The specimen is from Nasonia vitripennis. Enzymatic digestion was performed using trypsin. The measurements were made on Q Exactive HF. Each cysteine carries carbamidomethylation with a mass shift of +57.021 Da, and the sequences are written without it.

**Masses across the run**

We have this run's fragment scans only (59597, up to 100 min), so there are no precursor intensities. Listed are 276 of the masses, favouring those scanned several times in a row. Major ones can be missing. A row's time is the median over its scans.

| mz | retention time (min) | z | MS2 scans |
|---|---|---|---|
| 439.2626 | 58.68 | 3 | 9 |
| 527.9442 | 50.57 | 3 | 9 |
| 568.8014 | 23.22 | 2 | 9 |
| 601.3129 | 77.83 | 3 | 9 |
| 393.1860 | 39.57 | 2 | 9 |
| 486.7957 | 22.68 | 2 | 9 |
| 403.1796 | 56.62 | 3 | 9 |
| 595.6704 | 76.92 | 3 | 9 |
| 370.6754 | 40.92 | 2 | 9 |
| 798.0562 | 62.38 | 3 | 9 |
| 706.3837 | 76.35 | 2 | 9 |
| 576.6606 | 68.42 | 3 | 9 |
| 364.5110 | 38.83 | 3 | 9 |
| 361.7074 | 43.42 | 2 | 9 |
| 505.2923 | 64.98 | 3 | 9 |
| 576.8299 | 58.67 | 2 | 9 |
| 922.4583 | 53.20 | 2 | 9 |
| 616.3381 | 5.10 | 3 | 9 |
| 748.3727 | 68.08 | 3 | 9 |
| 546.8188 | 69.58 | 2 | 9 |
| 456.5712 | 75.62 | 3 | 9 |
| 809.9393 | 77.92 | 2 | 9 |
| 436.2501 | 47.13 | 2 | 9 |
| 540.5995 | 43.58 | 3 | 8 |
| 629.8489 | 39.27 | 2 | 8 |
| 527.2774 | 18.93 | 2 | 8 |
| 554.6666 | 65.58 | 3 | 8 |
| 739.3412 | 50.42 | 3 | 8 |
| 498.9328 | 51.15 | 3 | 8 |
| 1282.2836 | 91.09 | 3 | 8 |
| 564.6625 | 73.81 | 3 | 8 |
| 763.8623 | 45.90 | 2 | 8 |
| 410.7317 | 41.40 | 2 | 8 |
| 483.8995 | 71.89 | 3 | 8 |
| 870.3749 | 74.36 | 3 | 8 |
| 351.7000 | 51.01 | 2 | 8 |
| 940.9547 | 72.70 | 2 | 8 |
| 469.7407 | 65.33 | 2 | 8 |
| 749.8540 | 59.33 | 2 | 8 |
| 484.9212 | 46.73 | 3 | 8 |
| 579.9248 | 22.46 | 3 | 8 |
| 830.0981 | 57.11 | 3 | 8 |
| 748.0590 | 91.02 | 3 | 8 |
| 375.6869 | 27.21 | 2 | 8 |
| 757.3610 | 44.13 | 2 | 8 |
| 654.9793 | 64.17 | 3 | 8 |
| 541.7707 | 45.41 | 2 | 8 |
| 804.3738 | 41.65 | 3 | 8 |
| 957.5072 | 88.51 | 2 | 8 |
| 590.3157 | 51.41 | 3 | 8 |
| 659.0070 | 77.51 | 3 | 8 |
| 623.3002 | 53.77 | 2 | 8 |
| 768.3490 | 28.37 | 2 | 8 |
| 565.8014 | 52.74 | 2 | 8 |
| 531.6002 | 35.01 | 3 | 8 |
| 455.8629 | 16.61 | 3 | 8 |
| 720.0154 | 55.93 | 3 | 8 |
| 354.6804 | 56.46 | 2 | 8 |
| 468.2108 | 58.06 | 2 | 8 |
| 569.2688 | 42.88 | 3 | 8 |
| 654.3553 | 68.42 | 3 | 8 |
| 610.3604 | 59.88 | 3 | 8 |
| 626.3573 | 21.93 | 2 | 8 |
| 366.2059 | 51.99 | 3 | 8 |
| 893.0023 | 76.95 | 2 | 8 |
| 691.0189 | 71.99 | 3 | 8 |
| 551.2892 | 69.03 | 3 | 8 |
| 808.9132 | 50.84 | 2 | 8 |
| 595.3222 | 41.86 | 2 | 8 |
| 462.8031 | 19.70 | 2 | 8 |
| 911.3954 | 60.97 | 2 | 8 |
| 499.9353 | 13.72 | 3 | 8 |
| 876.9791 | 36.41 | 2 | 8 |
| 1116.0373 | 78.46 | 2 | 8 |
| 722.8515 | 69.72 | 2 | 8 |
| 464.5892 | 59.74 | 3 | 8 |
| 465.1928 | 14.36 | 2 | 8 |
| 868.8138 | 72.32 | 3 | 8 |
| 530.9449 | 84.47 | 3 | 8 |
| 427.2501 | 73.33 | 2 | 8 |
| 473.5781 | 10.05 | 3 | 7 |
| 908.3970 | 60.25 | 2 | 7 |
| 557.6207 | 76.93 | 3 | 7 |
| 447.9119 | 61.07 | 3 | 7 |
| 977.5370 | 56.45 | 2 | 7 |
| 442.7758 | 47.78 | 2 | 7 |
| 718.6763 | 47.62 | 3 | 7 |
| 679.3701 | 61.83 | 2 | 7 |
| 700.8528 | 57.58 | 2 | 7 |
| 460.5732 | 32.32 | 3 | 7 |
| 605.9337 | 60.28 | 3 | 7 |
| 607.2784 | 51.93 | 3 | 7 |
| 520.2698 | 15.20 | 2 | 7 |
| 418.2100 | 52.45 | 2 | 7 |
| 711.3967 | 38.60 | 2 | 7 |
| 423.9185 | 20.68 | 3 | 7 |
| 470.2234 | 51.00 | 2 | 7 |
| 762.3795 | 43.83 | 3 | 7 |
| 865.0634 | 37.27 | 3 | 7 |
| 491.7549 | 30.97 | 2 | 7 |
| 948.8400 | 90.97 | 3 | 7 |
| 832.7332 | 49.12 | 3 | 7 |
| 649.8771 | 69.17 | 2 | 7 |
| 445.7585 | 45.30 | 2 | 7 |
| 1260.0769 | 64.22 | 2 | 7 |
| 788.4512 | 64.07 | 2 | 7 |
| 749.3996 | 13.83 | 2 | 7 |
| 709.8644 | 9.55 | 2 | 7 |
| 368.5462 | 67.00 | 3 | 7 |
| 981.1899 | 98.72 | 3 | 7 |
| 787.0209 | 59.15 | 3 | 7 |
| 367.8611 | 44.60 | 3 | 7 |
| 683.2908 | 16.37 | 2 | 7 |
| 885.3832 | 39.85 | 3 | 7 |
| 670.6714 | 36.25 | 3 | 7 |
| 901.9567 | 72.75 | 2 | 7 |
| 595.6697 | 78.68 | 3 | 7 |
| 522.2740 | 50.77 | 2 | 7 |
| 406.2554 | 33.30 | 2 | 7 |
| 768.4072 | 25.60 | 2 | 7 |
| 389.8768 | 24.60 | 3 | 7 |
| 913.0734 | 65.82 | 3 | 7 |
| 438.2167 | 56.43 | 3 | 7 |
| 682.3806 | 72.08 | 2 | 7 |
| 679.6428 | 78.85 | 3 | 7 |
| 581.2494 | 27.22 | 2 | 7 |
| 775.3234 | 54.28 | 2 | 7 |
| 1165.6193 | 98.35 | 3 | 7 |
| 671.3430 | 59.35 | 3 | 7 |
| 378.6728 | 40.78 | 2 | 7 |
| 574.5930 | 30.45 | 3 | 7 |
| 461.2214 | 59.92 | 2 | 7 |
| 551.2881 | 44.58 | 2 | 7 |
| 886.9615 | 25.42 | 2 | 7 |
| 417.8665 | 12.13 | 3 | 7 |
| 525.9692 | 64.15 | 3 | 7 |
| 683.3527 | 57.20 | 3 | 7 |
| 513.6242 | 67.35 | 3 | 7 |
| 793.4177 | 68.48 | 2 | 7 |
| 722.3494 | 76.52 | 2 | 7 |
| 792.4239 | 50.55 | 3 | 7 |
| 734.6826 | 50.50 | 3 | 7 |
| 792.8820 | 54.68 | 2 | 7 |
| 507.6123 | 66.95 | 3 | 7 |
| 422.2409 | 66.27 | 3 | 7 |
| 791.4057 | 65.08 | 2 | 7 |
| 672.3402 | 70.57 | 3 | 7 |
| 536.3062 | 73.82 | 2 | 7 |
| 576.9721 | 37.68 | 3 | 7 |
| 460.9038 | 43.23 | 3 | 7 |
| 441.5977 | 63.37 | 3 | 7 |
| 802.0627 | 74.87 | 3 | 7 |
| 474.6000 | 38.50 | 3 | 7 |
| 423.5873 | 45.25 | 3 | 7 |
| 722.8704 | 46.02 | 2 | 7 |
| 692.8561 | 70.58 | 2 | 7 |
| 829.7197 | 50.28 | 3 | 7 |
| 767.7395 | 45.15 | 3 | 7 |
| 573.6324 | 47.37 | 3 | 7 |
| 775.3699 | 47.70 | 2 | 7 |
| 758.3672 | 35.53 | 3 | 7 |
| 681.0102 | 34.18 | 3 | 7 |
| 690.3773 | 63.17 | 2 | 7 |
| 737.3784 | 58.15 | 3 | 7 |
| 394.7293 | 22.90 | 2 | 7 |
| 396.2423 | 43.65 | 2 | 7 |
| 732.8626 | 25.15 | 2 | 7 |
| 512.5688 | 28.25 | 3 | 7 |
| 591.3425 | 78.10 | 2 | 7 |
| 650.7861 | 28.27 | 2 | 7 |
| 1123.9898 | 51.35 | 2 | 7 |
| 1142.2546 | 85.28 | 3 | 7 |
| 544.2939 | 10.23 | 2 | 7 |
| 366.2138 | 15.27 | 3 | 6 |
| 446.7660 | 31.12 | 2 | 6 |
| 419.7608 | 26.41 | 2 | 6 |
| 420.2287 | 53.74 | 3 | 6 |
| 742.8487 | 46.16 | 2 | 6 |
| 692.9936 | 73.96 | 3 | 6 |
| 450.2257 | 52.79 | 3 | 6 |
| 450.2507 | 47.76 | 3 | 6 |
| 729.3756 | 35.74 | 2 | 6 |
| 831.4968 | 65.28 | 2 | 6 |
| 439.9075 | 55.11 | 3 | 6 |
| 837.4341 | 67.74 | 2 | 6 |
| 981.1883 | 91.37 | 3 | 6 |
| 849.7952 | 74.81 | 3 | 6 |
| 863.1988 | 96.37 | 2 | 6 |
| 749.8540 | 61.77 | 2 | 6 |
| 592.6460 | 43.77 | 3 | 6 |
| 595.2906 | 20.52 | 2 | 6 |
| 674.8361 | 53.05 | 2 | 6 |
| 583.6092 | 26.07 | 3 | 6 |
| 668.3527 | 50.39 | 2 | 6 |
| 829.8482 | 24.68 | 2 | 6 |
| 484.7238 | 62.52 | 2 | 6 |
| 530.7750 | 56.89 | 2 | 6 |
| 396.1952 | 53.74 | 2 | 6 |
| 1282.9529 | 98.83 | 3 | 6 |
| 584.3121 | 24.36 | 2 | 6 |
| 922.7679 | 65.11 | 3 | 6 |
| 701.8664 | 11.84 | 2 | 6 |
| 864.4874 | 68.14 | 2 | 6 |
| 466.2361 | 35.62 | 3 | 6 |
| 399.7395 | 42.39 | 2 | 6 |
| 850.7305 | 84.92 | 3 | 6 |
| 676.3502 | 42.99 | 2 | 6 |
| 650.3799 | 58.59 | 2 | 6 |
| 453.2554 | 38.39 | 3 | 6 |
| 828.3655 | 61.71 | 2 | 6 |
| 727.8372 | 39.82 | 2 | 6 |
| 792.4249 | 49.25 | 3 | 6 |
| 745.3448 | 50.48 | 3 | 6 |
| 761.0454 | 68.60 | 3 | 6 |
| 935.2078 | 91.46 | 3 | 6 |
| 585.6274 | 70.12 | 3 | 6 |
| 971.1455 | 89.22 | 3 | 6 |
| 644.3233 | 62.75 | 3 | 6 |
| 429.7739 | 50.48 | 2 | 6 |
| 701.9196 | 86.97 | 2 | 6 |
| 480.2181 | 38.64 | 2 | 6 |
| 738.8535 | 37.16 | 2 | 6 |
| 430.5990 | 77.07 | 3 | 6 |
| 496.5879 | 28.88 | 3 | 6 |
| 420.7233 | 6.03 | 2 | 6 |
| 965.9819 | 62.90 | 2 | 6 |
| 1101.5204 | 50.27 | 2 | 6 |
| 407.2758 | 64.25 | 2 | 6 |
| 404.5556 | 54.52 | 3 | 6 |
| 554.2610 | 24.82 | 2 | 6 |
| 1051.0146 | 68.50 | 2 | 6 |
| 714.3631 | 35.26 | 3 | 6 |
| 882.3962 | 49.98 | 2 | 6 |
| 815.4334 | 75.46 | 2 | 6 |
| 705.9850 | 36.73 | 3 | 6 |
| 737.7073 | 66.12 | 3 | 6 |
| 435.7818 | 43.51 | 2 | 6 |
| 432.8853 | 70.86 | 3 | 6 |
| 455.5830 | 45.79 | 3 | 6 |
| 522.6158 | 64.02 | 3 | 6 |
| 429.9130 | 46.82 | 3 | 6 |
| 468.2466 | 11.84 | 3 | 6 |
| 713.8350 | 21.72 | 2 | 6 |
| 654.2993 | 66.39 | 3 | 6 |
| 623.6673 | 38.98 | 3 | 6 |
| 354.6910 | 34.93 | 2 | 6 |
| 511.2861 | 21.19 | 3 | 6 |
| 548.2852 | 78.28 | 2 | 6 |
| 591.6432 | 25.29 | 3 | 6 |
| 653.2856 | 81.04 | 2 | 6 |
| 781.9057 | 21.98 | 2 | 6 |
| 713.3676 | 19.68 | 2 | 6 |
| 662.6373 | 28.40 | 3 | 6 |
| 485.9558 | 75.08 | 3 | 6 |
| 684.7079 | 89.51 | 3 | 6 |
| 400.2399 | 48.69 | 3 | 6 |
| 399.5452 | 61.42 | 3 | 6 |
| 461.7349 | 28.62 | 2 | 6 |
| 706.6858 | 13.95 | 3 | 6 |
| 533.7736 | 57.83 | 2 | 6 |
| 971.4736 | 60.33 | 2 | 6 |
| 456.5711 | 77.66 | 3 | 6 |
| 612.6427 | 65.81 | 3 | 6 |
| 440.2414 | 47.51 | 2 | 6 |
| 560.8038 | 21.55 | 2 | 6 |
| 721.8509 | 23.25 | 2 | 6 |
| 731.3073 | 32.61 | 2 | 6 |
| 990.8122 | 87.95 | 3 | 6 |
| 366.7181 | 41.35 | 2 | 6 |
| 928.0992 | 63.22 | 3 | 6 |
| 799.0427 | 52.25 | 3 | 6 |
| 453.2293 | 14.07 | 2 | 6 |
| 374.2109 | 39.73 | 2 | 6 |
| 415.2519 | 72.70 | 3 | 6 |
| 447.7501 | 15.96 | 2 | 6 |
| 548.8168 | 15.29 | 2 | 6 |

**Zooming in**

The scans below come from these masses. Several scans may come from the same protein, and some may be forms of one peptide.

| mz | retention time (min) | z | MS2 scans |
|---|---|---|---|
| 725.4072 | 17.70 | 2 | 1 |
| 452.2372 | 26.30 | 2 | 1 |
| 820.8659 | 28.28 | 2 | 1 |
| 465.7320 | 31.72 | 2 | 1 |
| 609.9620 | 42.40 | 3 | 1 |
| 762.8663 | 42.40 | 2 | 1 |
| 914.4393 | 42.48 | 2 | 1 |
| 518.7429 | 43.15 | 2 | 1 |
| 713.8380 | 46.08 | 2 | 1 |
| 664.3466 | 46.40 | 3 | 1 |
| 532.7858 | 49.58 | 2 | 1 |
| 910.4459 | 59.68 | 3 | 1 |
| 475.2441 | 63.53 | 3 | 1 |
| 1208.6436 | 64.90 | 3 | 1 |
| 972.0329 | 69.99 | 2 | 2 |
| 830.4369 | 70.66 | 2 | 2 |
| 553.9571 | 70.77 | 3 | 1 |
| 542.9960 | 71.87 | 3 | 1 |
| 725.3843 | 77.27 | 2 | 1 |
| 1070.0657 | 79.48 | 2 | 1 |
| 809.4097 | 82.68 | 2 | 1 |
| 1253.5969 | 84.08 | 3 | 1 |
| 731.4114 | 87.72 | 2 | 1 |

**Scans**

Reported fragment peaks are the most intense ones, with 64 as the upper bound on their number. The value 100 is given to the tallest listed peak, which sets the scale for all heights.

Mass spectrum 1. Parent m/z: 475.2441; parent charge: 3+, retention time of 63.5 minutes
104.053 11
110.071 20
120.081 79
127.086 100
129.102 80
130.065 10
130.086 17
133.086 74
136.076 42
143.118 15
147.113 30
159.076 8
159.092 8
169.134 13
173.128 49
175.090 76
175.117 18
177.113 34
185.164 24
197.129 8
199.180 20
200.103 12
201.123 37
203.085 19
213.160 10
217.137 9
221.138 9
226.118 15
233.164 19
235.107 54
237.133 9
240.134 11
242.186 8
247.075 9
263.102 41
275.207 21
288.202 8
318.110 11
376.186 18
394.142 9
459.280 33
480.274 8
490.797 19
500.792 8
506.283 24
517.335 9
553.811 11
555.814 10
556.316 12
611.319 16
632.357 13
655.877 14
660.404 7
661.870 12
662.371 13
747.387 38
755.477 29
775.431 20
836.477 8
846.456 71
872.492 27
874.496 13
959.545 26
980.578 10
Marked peaks: y1-H2O at 129.102 | immonium F at 120.081 | a2 at 175.090 | y7 at 846.456 | y6 at 747.387 | y1 at 147.113 | y8 at 959.545 | y2 at 275.207 | b2 at 203.085 | int DFI at 376.186 | y1-NH3 at 130.086 | y10++ at 611.319 | y5 at 632.357 | immonium M at 104.053 | y9++ at 553.811 | b3 at 318.110 | int MDF at 394.142 | y4 at 517.335 | y8++ at 480.274
Proposed peptides: {"AMDFIVDDIEKK": "near certain, 99%"}
Source protein: Uncharacterized protein (A0A7M7PW38)

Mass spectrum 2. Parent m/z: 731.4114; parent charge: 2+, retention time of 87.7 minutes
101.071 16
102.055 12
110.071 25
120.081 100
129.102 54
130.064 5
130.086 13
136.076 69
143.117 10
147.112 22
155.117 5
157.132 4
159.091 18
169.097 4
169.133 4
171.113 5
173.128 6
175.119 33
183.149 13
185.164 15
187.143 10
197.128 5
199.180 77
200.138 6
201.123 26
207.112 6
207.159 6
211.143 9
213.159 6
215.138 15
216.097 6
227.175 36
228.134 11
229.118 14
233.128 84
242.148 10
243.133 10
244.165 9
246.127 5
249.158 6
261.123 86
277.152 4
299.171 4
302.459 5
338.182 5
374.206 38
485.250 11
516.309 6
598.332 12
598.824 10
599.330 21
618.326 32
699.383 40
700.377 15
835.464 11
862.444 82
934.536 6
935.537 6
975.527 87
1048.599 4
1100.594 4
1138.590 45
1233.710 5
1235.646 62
Marked peaks: immonium F at 120.081 | y7 at 975.527 | int PY at 261.123 | int PY-CO at 233.128 | y6 at 862.444 | a2 at 199.180 | immonium Y at 136.076 | y9 at 1235.646 | y8 at 1138.590 | y5 at 699.383 | int LPY at 374.206 | b2 at 227.175 | y1 at 175.119 | y9++ at 618.326 | int TL at 215.138 | int LP-CO at 183.149 | y4 at 598.332 | y3 at 485.250 | int TL-CO at 187.143 | int LP at 211.143 | int YL-CO at 249.158 | int TL-H2O at 197.128 | y2 at 338.182 | int YL at 277.152
Proposed peptides: {"LLPYLYTLFYR": "near certain, 99%"}
Source protein: P-type domain-containing protein (A0A7M7TAM9)

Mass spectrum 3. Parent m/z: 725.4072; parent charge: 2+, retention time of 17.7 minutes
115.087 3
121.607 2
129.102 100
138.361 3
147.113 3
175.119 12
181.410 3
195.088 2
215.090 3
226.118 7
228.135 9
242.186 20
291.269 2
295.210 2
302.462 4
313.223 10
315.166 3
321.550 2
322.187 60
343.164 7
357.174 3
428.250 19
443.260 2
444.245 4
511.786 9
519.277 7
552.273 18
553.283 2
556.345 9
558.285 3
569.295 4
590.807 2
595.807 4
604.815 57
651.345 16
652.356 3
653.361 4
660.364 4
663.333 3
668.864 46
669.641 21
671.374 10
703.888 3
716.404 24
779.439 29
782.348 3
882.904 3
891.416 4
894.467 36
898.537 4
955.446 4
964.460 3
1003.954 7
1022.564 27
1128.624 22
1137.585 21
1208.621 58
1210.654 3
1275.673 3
Marked peaks: no assignments
Proposed peptides: none found

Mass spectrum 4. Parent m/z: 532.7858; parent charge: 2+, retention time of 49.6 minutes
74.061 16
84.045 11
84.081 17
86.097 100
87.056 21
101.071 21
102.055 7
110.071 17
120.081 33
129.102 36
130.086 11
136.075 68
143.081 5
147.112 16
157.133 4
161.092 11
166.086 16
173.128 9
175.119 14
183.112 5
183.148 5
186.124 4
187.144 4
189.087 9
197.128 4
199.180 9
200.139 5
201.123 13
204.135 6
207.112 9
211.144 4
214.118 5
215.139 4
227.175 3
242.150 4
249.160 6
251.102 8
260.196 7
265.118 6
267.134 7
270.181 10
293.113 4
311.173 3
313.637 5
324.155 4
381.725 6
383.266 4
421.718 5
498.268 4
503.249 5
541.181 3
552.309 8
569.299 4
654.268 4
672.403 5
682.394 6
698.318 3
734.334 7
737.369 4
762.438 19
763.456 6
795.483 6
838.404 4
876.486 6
Marked peaks: immonium L/I at 86.097 | immonium Y at 136.075 | y1-H2O at 129.102 | immonium N at 87.056 | y6 at 762.438 | immonium K-NH3 at 84.081 | y1 at 147.112 | a1 at 74.061 | y1-NH3 at 130.086 | a2 at 161.092 | immonium E-H2O at 84.045 | b2 at 189.087 | y4 at 552.309 | immonium E at 102.055 | y2 at 260.196 | y6++ at 381.725 | y7 at 876.486 | int PLYE at 503.249
Proposed peptides: {"TSNPLYELK": "near certain, 99%"}
Source protein: P-type domain-containing protein (A0A7M7TAM9)

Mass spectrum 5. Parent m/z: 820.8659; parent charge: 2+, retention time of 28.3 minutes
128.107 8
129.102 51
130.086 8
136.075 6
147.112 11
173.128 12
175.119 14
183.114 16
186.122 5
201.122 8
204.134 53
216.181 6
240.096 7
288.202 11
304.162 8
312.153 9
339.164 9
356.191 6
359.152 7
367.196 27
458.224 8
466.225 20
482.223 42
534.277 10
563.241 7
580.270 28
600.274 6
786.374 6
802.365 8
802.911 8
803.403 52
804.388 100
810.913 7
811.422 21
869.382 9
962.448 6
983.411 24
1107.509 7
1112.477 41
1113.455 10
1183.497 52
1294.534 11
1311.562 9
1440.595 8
Marked peaks: y2 at 204.134 | y10 at 1183.497 | y1-H2O at 129.102 | y4 at 482.223 | y9 at 1112.477 | y3 at 367.196 | y8 at 983.411 | b2-H2O at 183.114 | a2 at 173.128 | y11-NH3 at 1294.534 | y1 at 147.112 | y11 at 1311.562 | b3-H2O at 312.153 | y7 at 869.382 | b2 at 201.122 | y1-NH3 at 130.086 | y12 at 1440.595 | b4 at 458.224 | int TEQ at 359.152 | immonium Y at 136.075 | y2-H2O at 186.122
Proposed peptides: {"VTEQAENNCIDYGK": "near certain, 99%"}
Source protein: Retinoblastoma-like protein 1 (A0A7M7GE55)

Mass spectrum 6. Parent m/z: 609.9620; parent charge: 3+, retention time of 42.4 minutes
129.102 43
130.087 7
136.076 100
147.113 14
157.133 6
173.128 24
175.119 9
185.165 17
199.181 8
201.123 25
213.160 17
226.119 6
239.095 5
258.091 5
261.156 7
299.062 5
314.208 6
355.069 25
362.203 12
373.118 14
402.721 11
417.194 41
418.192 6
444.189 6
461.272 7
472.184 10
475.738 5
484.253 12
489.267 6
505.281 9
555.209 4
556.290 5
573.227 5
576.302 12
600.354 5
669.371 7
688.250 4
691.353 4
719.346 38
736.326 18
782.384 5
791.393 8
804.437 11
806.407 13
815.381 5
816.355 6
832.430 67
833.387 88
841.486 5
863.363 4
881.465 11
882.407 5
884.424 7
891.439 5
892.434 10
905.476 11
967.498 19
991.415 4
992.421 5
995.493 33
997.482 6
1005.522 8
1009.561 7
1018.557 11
Marked peaks: immonium Y at 136.076 | y7 at 833.387 | b7 at 832.430 | y1-H2O at 129.102 | y7++ at 417.194 | b6 at 719.346 | b8 at 995.493 | int VT at 201.123 | int VT-CO at 173.128 | a8 at 967.498 | y6 at 736.326 | int PCD at 373.118 | y1 at 147.113 | y5 at 576.302 | y3 at 362.203 | a7 at 804.437 | int PCDV at 472.184 | y2 at 261.156 | y1-NH3 at 130.087 | y4 at 461.272 | y7-NH3 at 816.355 | int PC at 258.091 | a6 at 691.353
Proposed peptides: {"YGNRVELYPCDVTNK": "near certain, 99%"}
Source protein: Uncharacterized protein (A0A7M7PW38)

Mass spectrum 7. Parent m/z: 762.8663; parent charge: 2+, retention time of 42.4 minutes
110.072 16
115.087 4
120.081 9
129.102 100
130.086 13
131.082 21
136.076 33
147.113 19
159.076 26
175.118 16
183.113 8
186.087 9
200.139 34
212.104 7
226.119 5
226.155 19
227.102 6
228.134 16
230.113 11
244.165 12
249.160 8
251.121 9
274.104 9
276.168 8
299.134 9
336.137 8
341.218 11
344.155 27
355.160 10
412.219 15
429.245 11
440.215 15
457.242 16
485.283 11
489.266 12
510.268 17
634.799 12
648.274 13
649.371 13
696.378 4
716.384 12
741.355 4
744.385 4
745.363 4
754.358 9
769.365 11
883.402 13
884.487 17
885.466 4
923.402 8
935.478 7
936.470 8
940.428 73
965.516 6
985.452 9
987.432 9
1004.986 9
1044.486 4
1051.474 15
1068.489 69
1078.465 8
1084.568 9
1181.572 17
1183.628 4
Marked peaks: y8 at 940.428 | y9 at 1068.489 | int NI-CO at 200.139 | b4 at 344.155 | b2 at 159.076 | a2 at 131.082 | y10 at 1181.572 | y4 at 510.268 | y1 at 175.118 | b5 at 457.242 | int NI at 228.134 | b5-NH3 at 440.215 | y7 at 883.402 | b3 at 230.113 | y6 at 769.365 | a5 at 429.245 | int AN at 186.087 | immonium F at 120.081 | y2 at 276.168 | y8-NH3 at 923.402 | b3-H2O at 212.104
Proposed peptides: {"TGANIQGNCVSFTR": "near certain, 99%"}
Source protein: Retinoblastoma-like protein 1 (A0A7M7GE55)

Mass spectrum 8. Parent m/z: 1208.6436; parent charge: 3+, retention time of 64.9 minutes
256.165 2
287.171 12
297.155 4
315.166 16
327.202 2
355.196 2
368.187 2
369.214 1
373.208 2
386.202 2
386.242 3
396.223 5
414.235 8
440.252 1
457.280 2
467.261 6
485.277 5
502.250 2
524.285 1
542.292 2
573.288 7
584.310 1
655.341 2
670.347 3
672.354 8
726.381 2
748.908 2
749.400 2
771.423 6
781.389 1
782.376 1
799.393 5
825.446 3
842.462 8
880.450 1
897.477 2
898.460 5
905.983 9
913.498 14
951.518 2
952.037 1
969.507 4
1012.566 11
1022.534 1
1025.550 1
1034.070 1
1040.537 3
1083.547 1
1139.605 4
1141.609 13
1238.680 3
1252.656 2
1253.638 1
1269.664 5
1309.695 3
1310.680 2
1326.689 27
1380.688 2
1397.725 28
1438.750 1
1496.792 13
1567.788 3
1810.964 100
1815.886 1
Marked peaks: precursor++ at 1810.964 | b3 at 315.166 | y28++ at 1496.792 | y5++ at 287.171 | b4 at 414.235 | y23++ at 1269.664 | b9 at 898.460 | b4-H2O at 396.223 | b3-H2O at 297.155 | a4 at 386.242 | b9-H2O at 880.450 | b11 at 1083.547
Proposed peptides: {"AKDVTNTAPNANPTQSVIRLQSLLVGCQALPSEK picked at isotope +3": "toss-up, 55%"}
Source protein: Retinoblastoma-like protein 1 (A0A7M7GE55), if the peptide is right

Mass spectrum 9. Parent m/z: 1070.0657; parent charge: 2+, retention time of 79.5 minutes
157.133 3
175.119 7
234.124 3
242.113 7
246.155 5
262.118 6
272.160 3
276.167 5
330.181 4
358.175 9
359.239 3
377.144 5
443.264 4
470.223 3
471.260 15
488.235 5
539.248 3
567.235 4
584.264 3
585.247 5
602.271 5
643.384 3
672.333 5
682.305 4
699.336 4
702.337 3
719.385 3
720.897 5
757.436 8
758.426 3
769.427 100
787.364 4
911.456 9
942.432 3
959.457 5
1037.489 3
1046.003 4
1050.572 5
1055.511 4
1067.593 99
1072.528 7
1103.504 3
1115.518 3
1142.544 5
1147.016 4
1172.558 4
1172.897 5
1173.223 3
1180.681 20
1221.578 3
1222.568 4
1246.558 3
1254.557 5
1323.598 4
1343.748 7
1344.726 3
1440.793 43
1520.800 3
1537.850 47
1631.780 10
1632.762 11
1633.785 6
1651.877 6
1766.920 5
Marked peaks: y14++ at 769.427 | y10 at 1067.593 | y14 at 1537.850 | y13 at 1440.793 | y11 at 1180.681 | int PPYL at 471.260 | int PPY at 358.175 | y7 at 757.436 | b10 at 1072.528 | y1 at 175.119 | b3-H2O at 242.113 | y12 at 1343.748 | y15 at 1651.877 | b6 at 602.271 | b5 at 488.235 | y13++ at 720.897 | y16 at 1766.920 | y10-NH3 at 1050.572 | y2 at 246.155 | b6-NH3 at 585.247 | b9 at 959.457 | b10-NH3 at 1055.511 | b7 at 699.336 | b7-NH3 at 682.305 | y6 at 643.384 | b5-H2O at 470.223 | y14-NH3 at 1520.800 | b9-NH3 at 942.432 | b6-H2O at 584.264 | y3 at 359.239
Proposed peptides: {"ATSLDNPPYLPNVNGNLLAR": "near certain, 99%"}
Source protein: P-type domain-containing protein (A0A7M7TAM9)

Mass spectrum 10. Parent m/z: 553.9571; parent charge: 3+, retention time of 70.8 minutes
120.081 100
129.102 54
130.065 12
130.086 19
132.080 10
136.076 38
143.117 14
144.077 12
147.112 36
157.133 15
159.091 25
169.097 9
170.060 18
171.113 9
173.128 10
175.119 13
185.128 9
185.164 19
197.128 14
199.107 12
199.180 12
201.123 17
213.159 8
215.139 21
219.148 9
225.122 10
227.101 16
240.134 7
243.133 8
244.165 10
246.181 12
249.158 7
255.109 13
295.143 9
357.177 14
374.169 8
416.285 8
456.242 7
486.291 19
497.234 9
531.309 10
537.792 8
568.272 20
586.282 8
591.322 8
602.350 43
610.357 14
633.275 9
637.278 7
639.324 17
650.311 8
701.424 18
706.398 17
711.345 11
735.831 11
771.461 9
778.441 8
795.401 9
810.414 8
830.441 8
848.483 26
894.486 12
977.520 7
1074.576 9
Marked peaks: immonium F at 120.081 | y1-H2O at 129.102 | y6 at 602.350 | y1 at 147.112 | y8 at 848.483 | a2 at 215.139 | b6-H2O at 568.272 | y1-NH3 at 130.086 | y7 at 701.424 | int VADA at 357.177 | y2 at 246.181 | b2-H2O at 225.122 | y5 at 531.309 | y3++ at 173.128 | b5-H2O at 497.234 | y10 at 1074.576 | y10++ at 537.792 | b2 at 243.133 | y4 at 416.285 | b6 at 586.282 | int PEF at 374.169 | y9 at 977.520
Proposed peptides: {"ELGSQAPEFVADAVVK": "near certain, 99%"}
Source protein: Uncharacterized protein (A0A7M7PW38)

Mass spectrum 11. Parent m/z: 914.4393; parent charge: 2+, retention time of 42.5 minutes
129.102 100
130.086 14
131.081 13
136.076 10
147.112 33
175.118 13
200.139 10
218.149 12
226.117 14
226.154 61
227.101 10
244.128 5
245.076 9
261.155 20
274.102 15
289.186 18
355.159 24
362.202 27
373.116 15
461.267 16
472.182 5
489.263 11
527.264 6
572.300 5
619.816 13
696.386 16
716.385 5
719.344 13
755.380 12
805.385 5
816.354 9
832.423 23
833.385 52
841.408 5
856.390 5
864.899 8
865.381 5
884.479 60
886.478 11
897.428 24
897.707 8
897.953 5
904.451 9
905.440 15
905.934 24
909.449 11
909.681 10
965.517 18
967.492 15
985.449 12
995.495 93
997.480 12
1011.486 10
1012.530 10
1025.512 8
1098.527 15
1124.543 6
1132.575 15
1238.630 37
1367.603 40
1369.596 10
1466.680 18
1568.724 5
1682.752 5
The same neutral mass as scan 6, at another charge and at about the same time. Shared peaks include that scan's b6, b7, b8, y1, y2, y3, y4 and y7.
Marked peaks: y1-H2O at 129.102 | b8 at 995.495 | y7 at 833.385 | b11 at 1367.603 | y1 at 147.112 | y3 at 362.202 | precursor-NH3++ at 905.934 | b7 at 832.423 | y2 at 261.155 | b12 at 1466.680 | y4 at 461.267 | precursor-H2O++ at 905.440 | int PCD at 373.116 | a8 at 967.492 | y1-NH3 at 130.086 | b6 at 719.344 | immonium Y at 136.076 | y7-NH3 at 816.354 | y2-NH3 at 244.128 | int PCDV at 472.182 | b5-H2O at 572.300
Proposed peptides: {"YGNRVELYPCDVTNK": "near certain, 99%"}
Source protein: Uncharacterized protein (A0A7M7PW38)

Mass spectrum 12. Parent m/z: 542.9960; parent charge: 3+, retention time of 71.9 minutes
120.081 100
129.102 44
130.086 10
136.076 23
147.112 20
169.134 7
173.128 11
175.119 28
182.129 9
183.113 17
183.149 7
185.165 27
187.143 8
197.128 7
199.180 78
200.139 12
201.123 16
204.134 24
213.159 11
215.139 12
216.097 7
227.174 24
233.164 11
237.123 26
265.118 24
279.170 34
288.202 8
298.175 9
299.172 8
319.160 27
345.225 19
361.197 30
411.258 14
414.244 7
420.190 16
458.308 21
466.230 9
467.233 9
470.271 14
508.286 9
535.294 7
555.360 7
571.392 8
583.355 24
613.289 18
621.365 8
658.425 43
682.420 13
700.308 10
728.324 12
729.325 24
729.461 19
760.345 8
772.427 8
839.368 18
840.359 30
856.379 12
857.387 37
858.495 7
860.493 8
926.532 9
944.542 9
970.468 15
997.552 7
Marked peaks: y6 at 658.425 | y1 at 175.119 | b7 at 583.355 | y4 at 458.308 | y7 at 729.461 | y3 at 345.225 | b6 at 470.271 | b8 at 682.420 | y9 at 944.542 | y9-H2O at 926.532 | y2 at 288.202 | y5 at 571.392 | a7 at 555.360
Proposed peptides: {"GGKGGIIVNTASILGLR picked at isotope +1": "near certain, 99%"}
Source protein: Uncharacterized protein (A0A7M7PW38)

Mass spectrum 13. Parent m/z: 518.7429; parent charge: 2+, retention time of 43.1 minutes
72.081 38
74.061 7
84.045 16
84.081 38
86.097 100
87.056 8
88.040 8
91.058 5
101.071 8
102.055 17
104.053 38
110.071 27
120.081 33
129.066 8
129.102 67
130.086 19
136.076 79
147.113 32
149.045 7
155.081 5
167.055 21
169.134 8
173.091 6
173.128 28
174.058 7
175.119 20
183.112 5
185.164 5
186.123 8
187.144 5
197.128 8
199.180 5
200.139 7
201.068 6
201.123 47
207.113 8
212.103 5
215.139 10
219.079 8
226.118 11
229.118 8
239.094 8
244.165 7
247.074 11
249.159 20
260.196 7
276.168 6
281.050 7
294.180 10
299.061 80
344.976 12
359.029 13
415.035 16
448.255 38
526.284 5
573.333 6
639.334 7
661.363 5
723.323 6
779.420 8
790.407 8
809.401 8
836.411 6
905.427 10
Marked peaks: y1-H2O at 129.102 | y4 at 448.255 | immonium K-NH3 at 84.081 | immonium M at 104.053 | immonium V at 72.081 | immonium F at 120.081 | y1 at 147.113 | y1-NH3 at 130.086 | immonium E at 102.055 | immonium E-H2O at 84.045 | b2 at 247.074 | y2 at 294.180 | y8 at 905.427 | a2 at 219.079 | immonium D at 88.040 | y7 at 790.407 | immonium N at 87.056 | y2-H2O at 276.168 | y6 at 661.363
Proposed peptides: {"MDENVPGFK": "near certain, 99%"}
Source protein: P-type domain-containing protein (A0A7M7TAM9)

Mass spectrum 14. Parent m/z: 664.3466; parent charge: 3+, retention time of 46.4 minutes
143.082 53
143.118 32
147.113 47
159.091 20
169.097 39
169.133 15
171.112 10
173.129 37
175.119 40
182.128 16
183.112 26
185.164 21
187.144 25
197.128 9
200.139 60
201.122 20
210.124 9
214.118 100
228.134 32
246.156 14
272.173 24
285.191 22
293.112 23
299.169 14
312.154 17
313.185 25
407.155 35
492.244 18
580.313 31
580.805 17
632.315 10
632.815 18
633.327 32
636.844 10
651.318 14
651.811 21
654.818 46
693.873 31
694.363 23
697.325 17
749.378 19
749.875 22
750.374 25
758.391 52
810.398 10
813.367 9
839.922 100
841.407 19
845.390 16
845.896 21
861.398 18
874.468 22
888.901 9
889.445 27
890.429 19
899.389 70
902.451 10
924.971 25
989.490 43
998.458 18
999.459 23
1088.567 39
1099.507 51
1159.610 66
Marked peaks: b3 at 214.118 | y14++ at 839.922 | y10 at 1159.610 | b2 at 143.082 | y13++ at 758.391 | y1 at 147.113 | y8 at 989.490 | y9 at 1088.567 | int YEN at 407.155 | y12++ at 693.873 | y10++ at 580.313 | y15++ at 889.445 | b4 at 313.185 | y16++ at 924.971 | y13-NH3++ isotope at 750.374 | y7 at 874.468 | a4 at 285.191 | y13-NH3++ at 749.875 | y13-H2O++ at 749.378 | int NIA at 299.169 | y11++ at 636.844
Proposed peptides: {"AAAVYENIAVDNTRENLK": "near certain, 99%"}
Source protein: FYVE-type domain-containing protein (A0A7M7LQX7)

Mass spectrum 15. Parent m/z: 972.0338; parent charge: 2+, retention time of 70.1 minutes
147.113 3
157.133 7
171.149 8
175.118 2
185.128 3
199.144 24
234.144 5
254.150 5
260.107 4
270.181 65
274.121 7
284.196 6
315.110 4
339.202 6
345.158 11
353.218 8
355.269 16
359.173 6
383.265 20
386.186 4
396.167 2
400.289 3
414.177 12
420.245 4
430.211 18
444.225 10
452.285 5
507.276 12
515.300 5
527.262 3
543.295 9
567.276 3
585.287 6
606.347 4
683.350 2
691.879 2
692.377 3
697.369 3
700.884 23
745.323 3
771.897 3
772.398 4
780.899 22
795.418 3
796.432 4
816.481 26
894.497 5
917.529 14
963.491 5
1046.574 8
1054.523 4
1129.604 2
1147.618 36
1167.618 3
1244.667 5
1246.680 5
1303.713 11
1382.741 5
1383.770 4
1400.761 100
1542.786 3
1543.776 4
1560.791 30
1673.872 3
Marked peaks: y14 at 1400.761 | b3 at 270.181 | y11 at 1147.618 | y15 at 1560.791 | y8 at 816.481 | b2 at 199.144 | y14++ at 700.884 | y15++ at 780.899 | b4 at 383.265 | a4 at 355.269 | y9 at 917.529 | y5 at 507.276 | int CPGV at 414.177 | y13 at 1303.713 | int AIC at 345.158 | int VAIC at 444.225 | b5 at 543.295 | y10 at 1046.574 | a2 at 171.149 | int IC at 274.121 | int AI-CO at 157.133 | int VAI at 284.196 | int PGVTET at 585.287 | y12 at 1246.680 | int PGV at 254.150 | a5 at 515.300 | y14-H2O at 1382.741 | y2 at 234.144 | int CPG at 315.110 | b8 at 796.432 | y6 at 606.347 | y15-NH3 at 1543.776 | y4 at 420.245 | y15-H2O++ isotope at 772.398 | int AI at 185.128 | y1 at 147.113 | y14-NH3++ at 692.377 | y15-H2O++ at 771.897 | y15-H2O at 1542.786 | y16 at 1673.872 | b7 at 697.369 | y11-H2O at 1129.604 | y14-H2O++ at 691.879
Proposed peptides: {"VVAICPGVTETPLVSSVSK": "near certain, 99%"}
Source protein: Uncharacterized protein (A0A7M7PW38)

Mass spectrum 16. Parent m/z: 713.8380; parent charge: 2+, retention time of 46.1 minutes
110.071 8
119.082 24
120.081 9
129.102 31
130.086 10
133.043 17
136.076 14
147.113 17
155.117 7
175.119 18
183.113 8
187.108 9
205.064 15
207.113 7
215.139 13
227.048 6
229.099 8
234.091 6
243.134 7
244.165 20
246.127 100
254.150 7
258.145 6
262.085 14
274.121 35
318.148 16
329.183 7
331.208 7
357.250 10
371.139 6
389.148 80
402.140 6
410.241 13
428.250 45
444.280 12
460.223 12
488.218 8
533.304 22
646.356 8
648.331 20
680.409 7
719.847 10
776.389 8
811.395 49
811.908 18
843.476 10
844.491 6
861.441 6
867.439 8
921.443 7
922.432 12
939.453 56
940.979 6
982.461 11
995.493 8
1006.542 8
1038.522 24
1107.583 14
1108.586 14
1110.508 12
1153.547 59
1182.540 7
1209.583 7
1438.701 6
Marked peaks: a2 at 246.127 | b3 at 389.148 | y10 at 1153.547 | y8 at 939.453 | y7 at 811.395 | b2 at 274.121 | y9 at 1038.522 | y5 at 533.304 | y6 at 648.331 | y1 at 175.119 | a1 at 133.043 | immonium Y at 136.076 | y8-NH3 at 922.432 | a4 at 460.223 | b4 at 488.218 | y8-H2O at 921.443 | y3 at 331.208 | b3-H2O at 371.139 | int TGV at 258.145
Proposed peptides: {"CLDVQYDTTGVR": "near certain, 99%"}
Source protein: Uncharacterized protein (A0A7M7PW38)

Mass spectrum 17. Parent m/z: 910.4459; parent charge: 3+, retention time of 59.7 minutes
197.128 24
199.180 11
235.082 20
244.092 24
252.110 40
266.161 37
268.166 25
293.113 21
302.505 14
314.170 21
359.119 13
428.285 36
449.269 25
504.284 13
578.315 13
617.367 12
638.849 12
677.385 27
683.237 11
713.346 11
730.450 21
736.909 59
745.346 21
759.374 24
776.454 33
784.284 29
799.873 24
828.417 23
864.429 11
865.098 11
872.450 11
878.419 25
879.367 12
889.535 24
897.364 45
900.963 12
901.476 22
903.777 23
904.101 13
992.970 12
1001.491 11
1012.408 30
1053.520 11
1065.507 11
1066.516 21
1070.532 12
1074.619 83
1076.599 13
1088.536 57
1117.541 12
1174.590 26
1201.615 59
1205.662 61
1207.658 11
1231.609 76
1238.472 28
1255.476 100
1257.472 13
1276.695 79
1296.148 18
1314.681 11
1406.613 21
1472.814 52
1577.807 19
Marked peaks: b11 at 1255.476 | y10 at 1074.619 | y12 at 1276.695 | y11 at 1205.662 | y14++ at 736.909 | y14 at 1472.814 | b8 at 897.364 | b2 at 252.110 | y7 at 776.454 | b9 at 1012.408 | b7 at 784.284 | b11-NH3 at 1238.472 | y6 at 677.385 | int PVA at 268.166 | y4 at 449.269 | int PV at 197.128 | y8 at 889.535 | int DQ at 244.092 | precursor-H2O+++ at 903.777 | b2-NH3 at 235.082 | y5 at 578.315 | precursor-NH3+++ at 904.101 | int DQD at 359.119 | y12++ at 638.849 | b8-H2O at 879.367 | b6 at 683.237
Proposed peptides: {"NHNSDDTIDQDPVAMGQLVVESSKK picked at isotope +2": "very likely, 90%"}
Source protein: P-type domain-containing protein (A0A7M7TAM9)

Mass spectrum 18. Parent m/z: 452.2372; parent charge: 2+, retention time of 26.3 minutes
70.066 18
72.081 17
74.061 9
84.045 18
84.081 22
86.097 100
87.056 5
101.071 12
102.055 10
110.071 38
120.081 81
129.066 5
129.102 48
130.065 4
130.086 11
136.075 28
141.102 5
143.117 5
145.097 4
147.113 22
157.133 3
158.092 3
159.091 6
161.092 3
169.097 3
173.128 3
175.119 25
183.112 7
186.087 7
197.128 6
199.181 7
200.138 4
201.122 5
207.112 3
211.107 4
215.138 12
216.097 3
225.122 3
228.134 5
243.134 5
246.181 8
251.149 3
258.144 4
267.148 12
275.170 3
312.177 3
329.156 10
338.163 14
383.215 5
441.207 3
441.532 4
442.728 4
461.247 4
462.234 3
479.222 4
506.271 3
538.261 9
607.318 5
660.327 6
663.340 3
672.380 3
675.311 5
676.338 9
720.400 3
Marked peaks: immonium L/I at 86.097 | y1-H2O at 129.102 | y1 at 147.113 | immonium K-NH3 at 84.081 | immonium Q-NH3 at 84.045 | immonium Q at 101.071 | y1-NH3 at 130.086 | y5 at 676.338 | immonium T at 74.061 | immonium W at 159.091 | b2 at 228.134 | immonium N at 87.056 | y2-NH3 at 258.144 | b2-NH3 at 211.107 | y3 at 461.247 | a2 at 200.138 | y2 at 275.170
Proposed peptides: {"LNTNWQK": "near certain, 98%"}
Source protein: P-type domain-containing protein (A0A7M7TAM9)

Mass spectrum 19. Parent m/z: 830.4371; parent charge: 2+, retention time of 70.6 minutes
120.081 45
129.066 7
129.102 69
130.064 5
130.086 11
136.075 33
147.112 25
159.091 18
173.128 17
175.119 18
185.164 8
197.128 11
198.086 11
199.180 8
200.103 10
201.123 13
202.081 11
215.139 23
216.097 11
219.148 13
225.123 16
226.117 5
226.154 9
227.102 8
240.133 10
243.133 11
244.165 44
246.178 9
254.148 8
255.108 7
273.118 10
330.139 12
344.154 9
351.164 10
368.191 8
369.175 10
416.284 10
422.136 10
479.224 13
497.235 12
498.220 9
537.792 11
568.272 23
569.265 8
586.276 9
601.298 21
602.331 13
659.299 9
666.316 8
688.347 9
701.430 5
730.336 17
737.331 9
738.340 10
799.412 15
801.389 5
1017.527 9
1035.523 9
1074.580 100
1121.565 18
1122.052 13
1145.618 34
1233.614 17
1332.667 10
The same neutral mass as scan 10, at another charge and at about the same time. The peaks in common include scan 10's b2, b6, y1, y2, y4, y7, y10 and y10++.
Marked peaks: y10 at 1074.580 | y1-H2O at 129.102 | immonium F at 120.081 | y11 at 1145.618 | y1 at 147.112 | a2 at 215.139 | b6-H2O at 568.272 | b2-H2O at 225.123 | b5-H2O at 497.235 | y1-NH3 at 130.086 | y10++ at 537.792 | b2 at 243.133 | b4-H2O at 369.175 | y4 at 416.284 | int GSQ at 273.118 | int PEFVAD at 659.299 | y2 at 246.178 | b5-NH3 at 498.220 | int GSQA at 344.154 | b6 at 586.276 | b6-NH3 at 569.265 | b7-NH3 at 666.316 | int GSQ-H2O at 255.108 | y7 at 701.430
Proposed peptides: {"ELGSQAPEFVADAVVK": "very likely, 90%"}
Source protein: Uncharacterized protein (A0A7M7PW38)

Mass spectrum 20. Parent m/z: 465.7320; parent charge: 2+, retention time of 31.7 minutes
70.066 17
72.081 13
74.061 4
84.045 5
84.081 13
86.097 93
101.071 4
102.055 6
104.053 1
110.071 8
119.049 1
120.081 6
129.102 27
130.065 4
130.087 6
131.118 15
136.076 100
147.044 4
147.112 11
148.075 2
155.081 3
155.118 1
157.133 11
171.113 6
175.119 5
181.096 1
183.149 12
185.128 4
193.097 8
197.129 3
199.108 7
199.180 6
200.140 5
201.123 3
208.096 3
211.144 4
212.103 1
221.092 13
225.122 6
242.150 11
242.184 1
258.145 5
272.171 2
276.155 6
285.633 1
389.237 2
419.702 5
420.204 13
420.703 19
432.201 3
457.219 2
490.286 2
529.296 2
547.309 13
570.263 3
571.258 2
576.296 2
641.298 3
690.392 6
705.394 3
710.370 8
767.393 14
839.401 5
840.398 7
Marked peaks: immonium Y at 136.076 | immonium L/I at 86.097 | y1-H2O at 129.102 | y7 at 767.393 | y5 at 547.309 | b2 at 221.092 | immonium K-NH3 at 84.081 | y1 at 147.112 | a2 at 193.097 | y6 at 710.370 | y1-NH3 at 130.087 | immonium E at 102.055 | y2 at 276.155 | immonium E-H2O at 84.045 | y2-H2O at 258.145 | immonium T at 74.061 | y4 at 490.286 | y3 at 389.237 | y5-H2O at 529.296 | precursor-NH3++ at 457.219
Proposed peptides: {"YGYGTLEK": "near certain, 99%"}
Source protein: P-type domain-containing protein (A0A7M7TAM9)

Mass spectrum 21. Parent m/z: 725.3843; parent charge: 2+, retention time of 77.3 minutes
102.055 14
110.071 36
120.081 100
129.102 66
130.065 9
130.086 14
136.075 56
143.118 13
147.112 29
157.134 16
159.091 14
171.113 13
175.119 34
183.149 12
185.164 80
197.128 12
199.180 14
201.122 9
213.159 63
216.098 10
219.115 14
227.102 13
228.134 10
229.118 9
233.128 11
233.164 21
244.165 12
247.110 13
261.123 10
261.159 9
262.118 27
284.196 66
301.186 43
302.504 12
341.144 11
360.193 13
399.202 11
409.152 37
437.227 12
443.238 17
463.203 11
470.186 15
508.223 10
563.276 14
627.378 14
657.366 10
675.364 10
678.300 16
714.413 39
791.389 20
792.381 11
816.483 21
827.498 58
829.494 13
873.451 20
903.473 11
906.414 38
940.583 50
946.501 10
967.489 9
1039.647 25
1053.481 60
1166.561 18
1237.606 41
Marked peaks: immonium F at 120.081 | a2 at 185.164 | b3 at 284.196 | y1-H2O at 129.102 | b2 at 213.159 | y9 at 1053.481 | y11 at 1237.606 | y8 at 906.414 | y1 at 147.112 | y7 at 791.389 | y10 at 1166.561 | y6 at 678.300 | y5 at 563.276 | y1-NH3 at 130.086
Proposed peptides: {"LVALFDLDNSNTK": "near certain, 99%"}
Source protein: Uncharacterized protein (A0A7M7PW38)
Looks chimeric with: FNM(ox)VIISPILER (2+, m/z 724.40): y1 at 175.119 | b2 at 262.118 | b3 at 409.152 | b4 at 508.223 | y5 at 627.378 | y6 at 714.413 | y7 at 827.498 | y8 at 940.583 | y9 at 1039.647

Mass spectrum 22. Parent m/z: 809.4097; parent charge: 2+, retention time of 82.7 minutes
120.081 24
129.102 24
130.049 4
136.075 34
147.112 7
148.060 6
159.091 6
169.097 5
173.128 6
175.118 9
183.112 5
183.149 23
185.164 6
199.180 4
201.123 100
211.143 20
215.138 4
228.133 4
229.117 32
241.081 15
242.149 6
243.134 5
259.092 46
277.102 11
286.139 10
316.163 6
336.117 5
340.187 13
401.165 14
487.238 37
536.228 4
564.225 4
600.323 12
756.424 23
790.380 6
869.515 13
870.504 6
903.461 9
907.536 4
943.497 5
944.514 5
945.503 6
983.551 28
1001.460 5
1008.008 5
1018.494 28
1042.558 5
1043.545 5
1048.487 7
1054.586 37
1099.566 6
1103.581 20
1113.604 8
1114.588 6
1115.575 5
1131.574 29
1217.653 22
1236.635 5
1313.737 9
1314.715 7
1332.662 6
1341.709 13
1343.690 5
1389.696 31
Marked peaks: a2 at 201.123 | y2-H2O at 259.092 | y4 at 487.238 | y9 at 1054.586 | immonium Y at 136.075 | b2 at 229.117 | y12 at 1389.696 | b10 at 1131.574 | b9 at 1018.494 | y8 at 983.551 | int IP-CO at 183.149 | y6 at 756.424 | y10 at 1217.653 | a10 at 1103.581 | int IP at 211.143 | b4 at 401.165 | int PIE at 340.187 | b12 at 1341.709 | y5 at 600.323 | y2 at 277.102 | b3 at 286.139 | y11 at 1332.662 | y1 at 148.060 | b9-NH3 at 1001.460 | int GDY at 336.117 | int IE at 243.134 | int NL at 228.133 | y1-H2O at 130.049 | int IE-CO at 215.138 | b5 at 564.225
Proposed peptides: {"DIGDYANLRIPIEE": "near certain, 99%"}
Source protein: Uncharacterized protein (A0A7M7PW38)

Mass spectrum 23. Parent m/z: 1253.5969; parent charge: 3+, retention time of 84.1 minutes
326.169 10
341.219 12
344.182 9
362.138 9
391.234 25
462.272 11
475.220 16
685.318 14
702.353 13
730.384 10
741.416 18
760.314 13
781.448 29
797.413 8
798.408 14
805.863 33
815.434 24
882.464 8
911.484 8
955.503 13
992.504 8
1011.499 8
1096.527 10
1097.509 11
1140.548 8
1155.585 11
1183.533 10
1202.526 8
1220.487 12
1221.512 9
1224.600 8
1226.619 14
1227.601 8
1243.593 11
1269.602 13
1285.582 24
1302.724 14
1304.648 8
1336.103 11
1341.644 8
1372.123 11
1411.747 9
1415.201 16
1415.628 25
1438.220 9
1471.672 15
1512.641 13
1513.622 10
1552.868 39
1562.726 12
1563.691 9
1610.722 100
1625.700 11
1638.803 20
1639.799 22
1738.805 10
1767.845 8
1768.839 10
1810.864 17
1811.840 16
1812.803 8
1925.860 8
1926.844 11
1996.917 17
Marked peaks: no assignments
Proposed peptides: not identified

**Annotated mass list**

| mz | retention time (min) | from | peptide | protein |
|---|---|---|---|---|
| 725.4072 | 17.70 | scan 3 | unassigned | - |
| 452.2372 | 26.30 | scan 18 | LNTNWQK | P-type domain-containing protein (A0A7M7TAM9) |
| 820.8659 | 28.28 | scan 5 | VTEQAENNCIDYGK | Retinoblastoma-like protein 1 (A0A7M7GE55) |
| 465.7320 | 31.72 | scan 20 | YGYGTLEK | P-type domain-containing protein (A0A7M7TAM9) |
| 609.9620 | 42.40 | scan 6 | YGNRVELYPCDVTNK | Uncharacterized protein (A0A7M7PW38) |
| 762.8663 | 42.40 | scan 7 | TGANIQGNCVSFTR | Retinoblastoma-like protein 1 (A0A7M7GE55) |
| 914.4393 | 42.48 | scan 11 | YGNRVELYPCDVTNK | Uncharacterized protein (A0A7M7PW38) |
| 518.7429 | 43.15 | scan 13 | MDENVPGFK | P-type domain-containing protein (A0A7M7TAM9) |
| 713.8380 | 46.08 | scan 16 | CLDVQYDTTGVR | Uncharacterized protein (A0A7M7PW38) |
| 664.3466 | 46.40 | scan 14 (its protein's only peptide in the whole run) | AAAVYENIAVDNTRENLK | FYVE-type domain-containing protein (A0A7M7LQX7) (rests on one peptide) |
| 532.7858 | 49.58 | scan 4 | TSNPLYELK | P-type domain-containing protein (A0A7M7TAM9) |
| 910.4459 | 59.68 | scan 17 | NHNSDDTIDQDPVAMGQLVVESSKK picked at isotope +2 | P-type domain-containing protein (A0A7M7TAM9) |
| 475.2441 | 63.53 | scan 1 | AMDFIVDDIEKK | Uncharacterized protein (A0A7M7PW38) |
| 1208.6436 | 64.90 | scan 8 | AKDVTNTAPNANPTQSVIRLQSLLVGCQALPSEK picked at isotope +3 (uncertain) | Retinoblastoma-like protein 1 (A0A7M7GE55), if the peptide is right |
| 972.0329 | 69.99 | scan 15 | VVAICPGVTETPLVSSVSK | Uncharacterized protein (A0A7M7PW38) |
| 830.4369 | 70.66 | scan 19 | ELGSQAPEFVADAVVK | Uncharacterized protein (A0A7M7PW38) |
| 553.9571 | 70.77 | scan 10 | ELGSQAPEFVADAVVK | Uncharacterized protein (A0A7M7PW38) |
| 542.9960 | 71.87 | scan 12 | GGKGGIIVNTASILGLR picked at isotope +1 | Uncharacterized protein (A0A7M7PW38) |
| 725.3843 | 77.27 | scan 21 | LVALFDLDNSNTK | Uncharacterized protein (A0A7M7PW38) |
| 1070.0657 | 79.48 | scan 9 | ATSLDNPPYLPNVNGNLLAR | P-type domain-containing protein (A0A7M7TAM9) |
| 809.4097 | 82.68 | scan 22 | DIGDYANLRIPIEE | Uncharacterized protein (A0A7M7PW38) |
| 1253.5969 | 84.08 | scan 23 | unassigned | - |
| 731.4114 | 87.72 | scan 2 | LLPYLYTLFYR | P-type domain-containing protein (A0A7M7TAM9) |

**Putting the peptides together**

- Scans 1, 6, 10, 11, 12, 15, 16, 19, 21 and 22: 8 peptides of Uncharacterized protein (A0A7M7PW38). These scans cover residues 32-44, 54-68, 127-143, 164-206, 209-224 and 248-261 of its 261 residues.
- Scans 2, 4, 9, 13, 17, 18 and 20: 7 peptides of P-type domain-containing protein (A0A7M7TAM9). These scans cover residues 292-309, 358-364, 465-472, 626-645, 764-788 and 796-806 of its 1088 residues.
- Scans 5 and 7: 2 peptides of Retinoblastoma-like protein 1 (A0A7M7GE55). These scans cover residues 72-85 and 470-483 of its 1030 residues. Scan 8 may belong here too.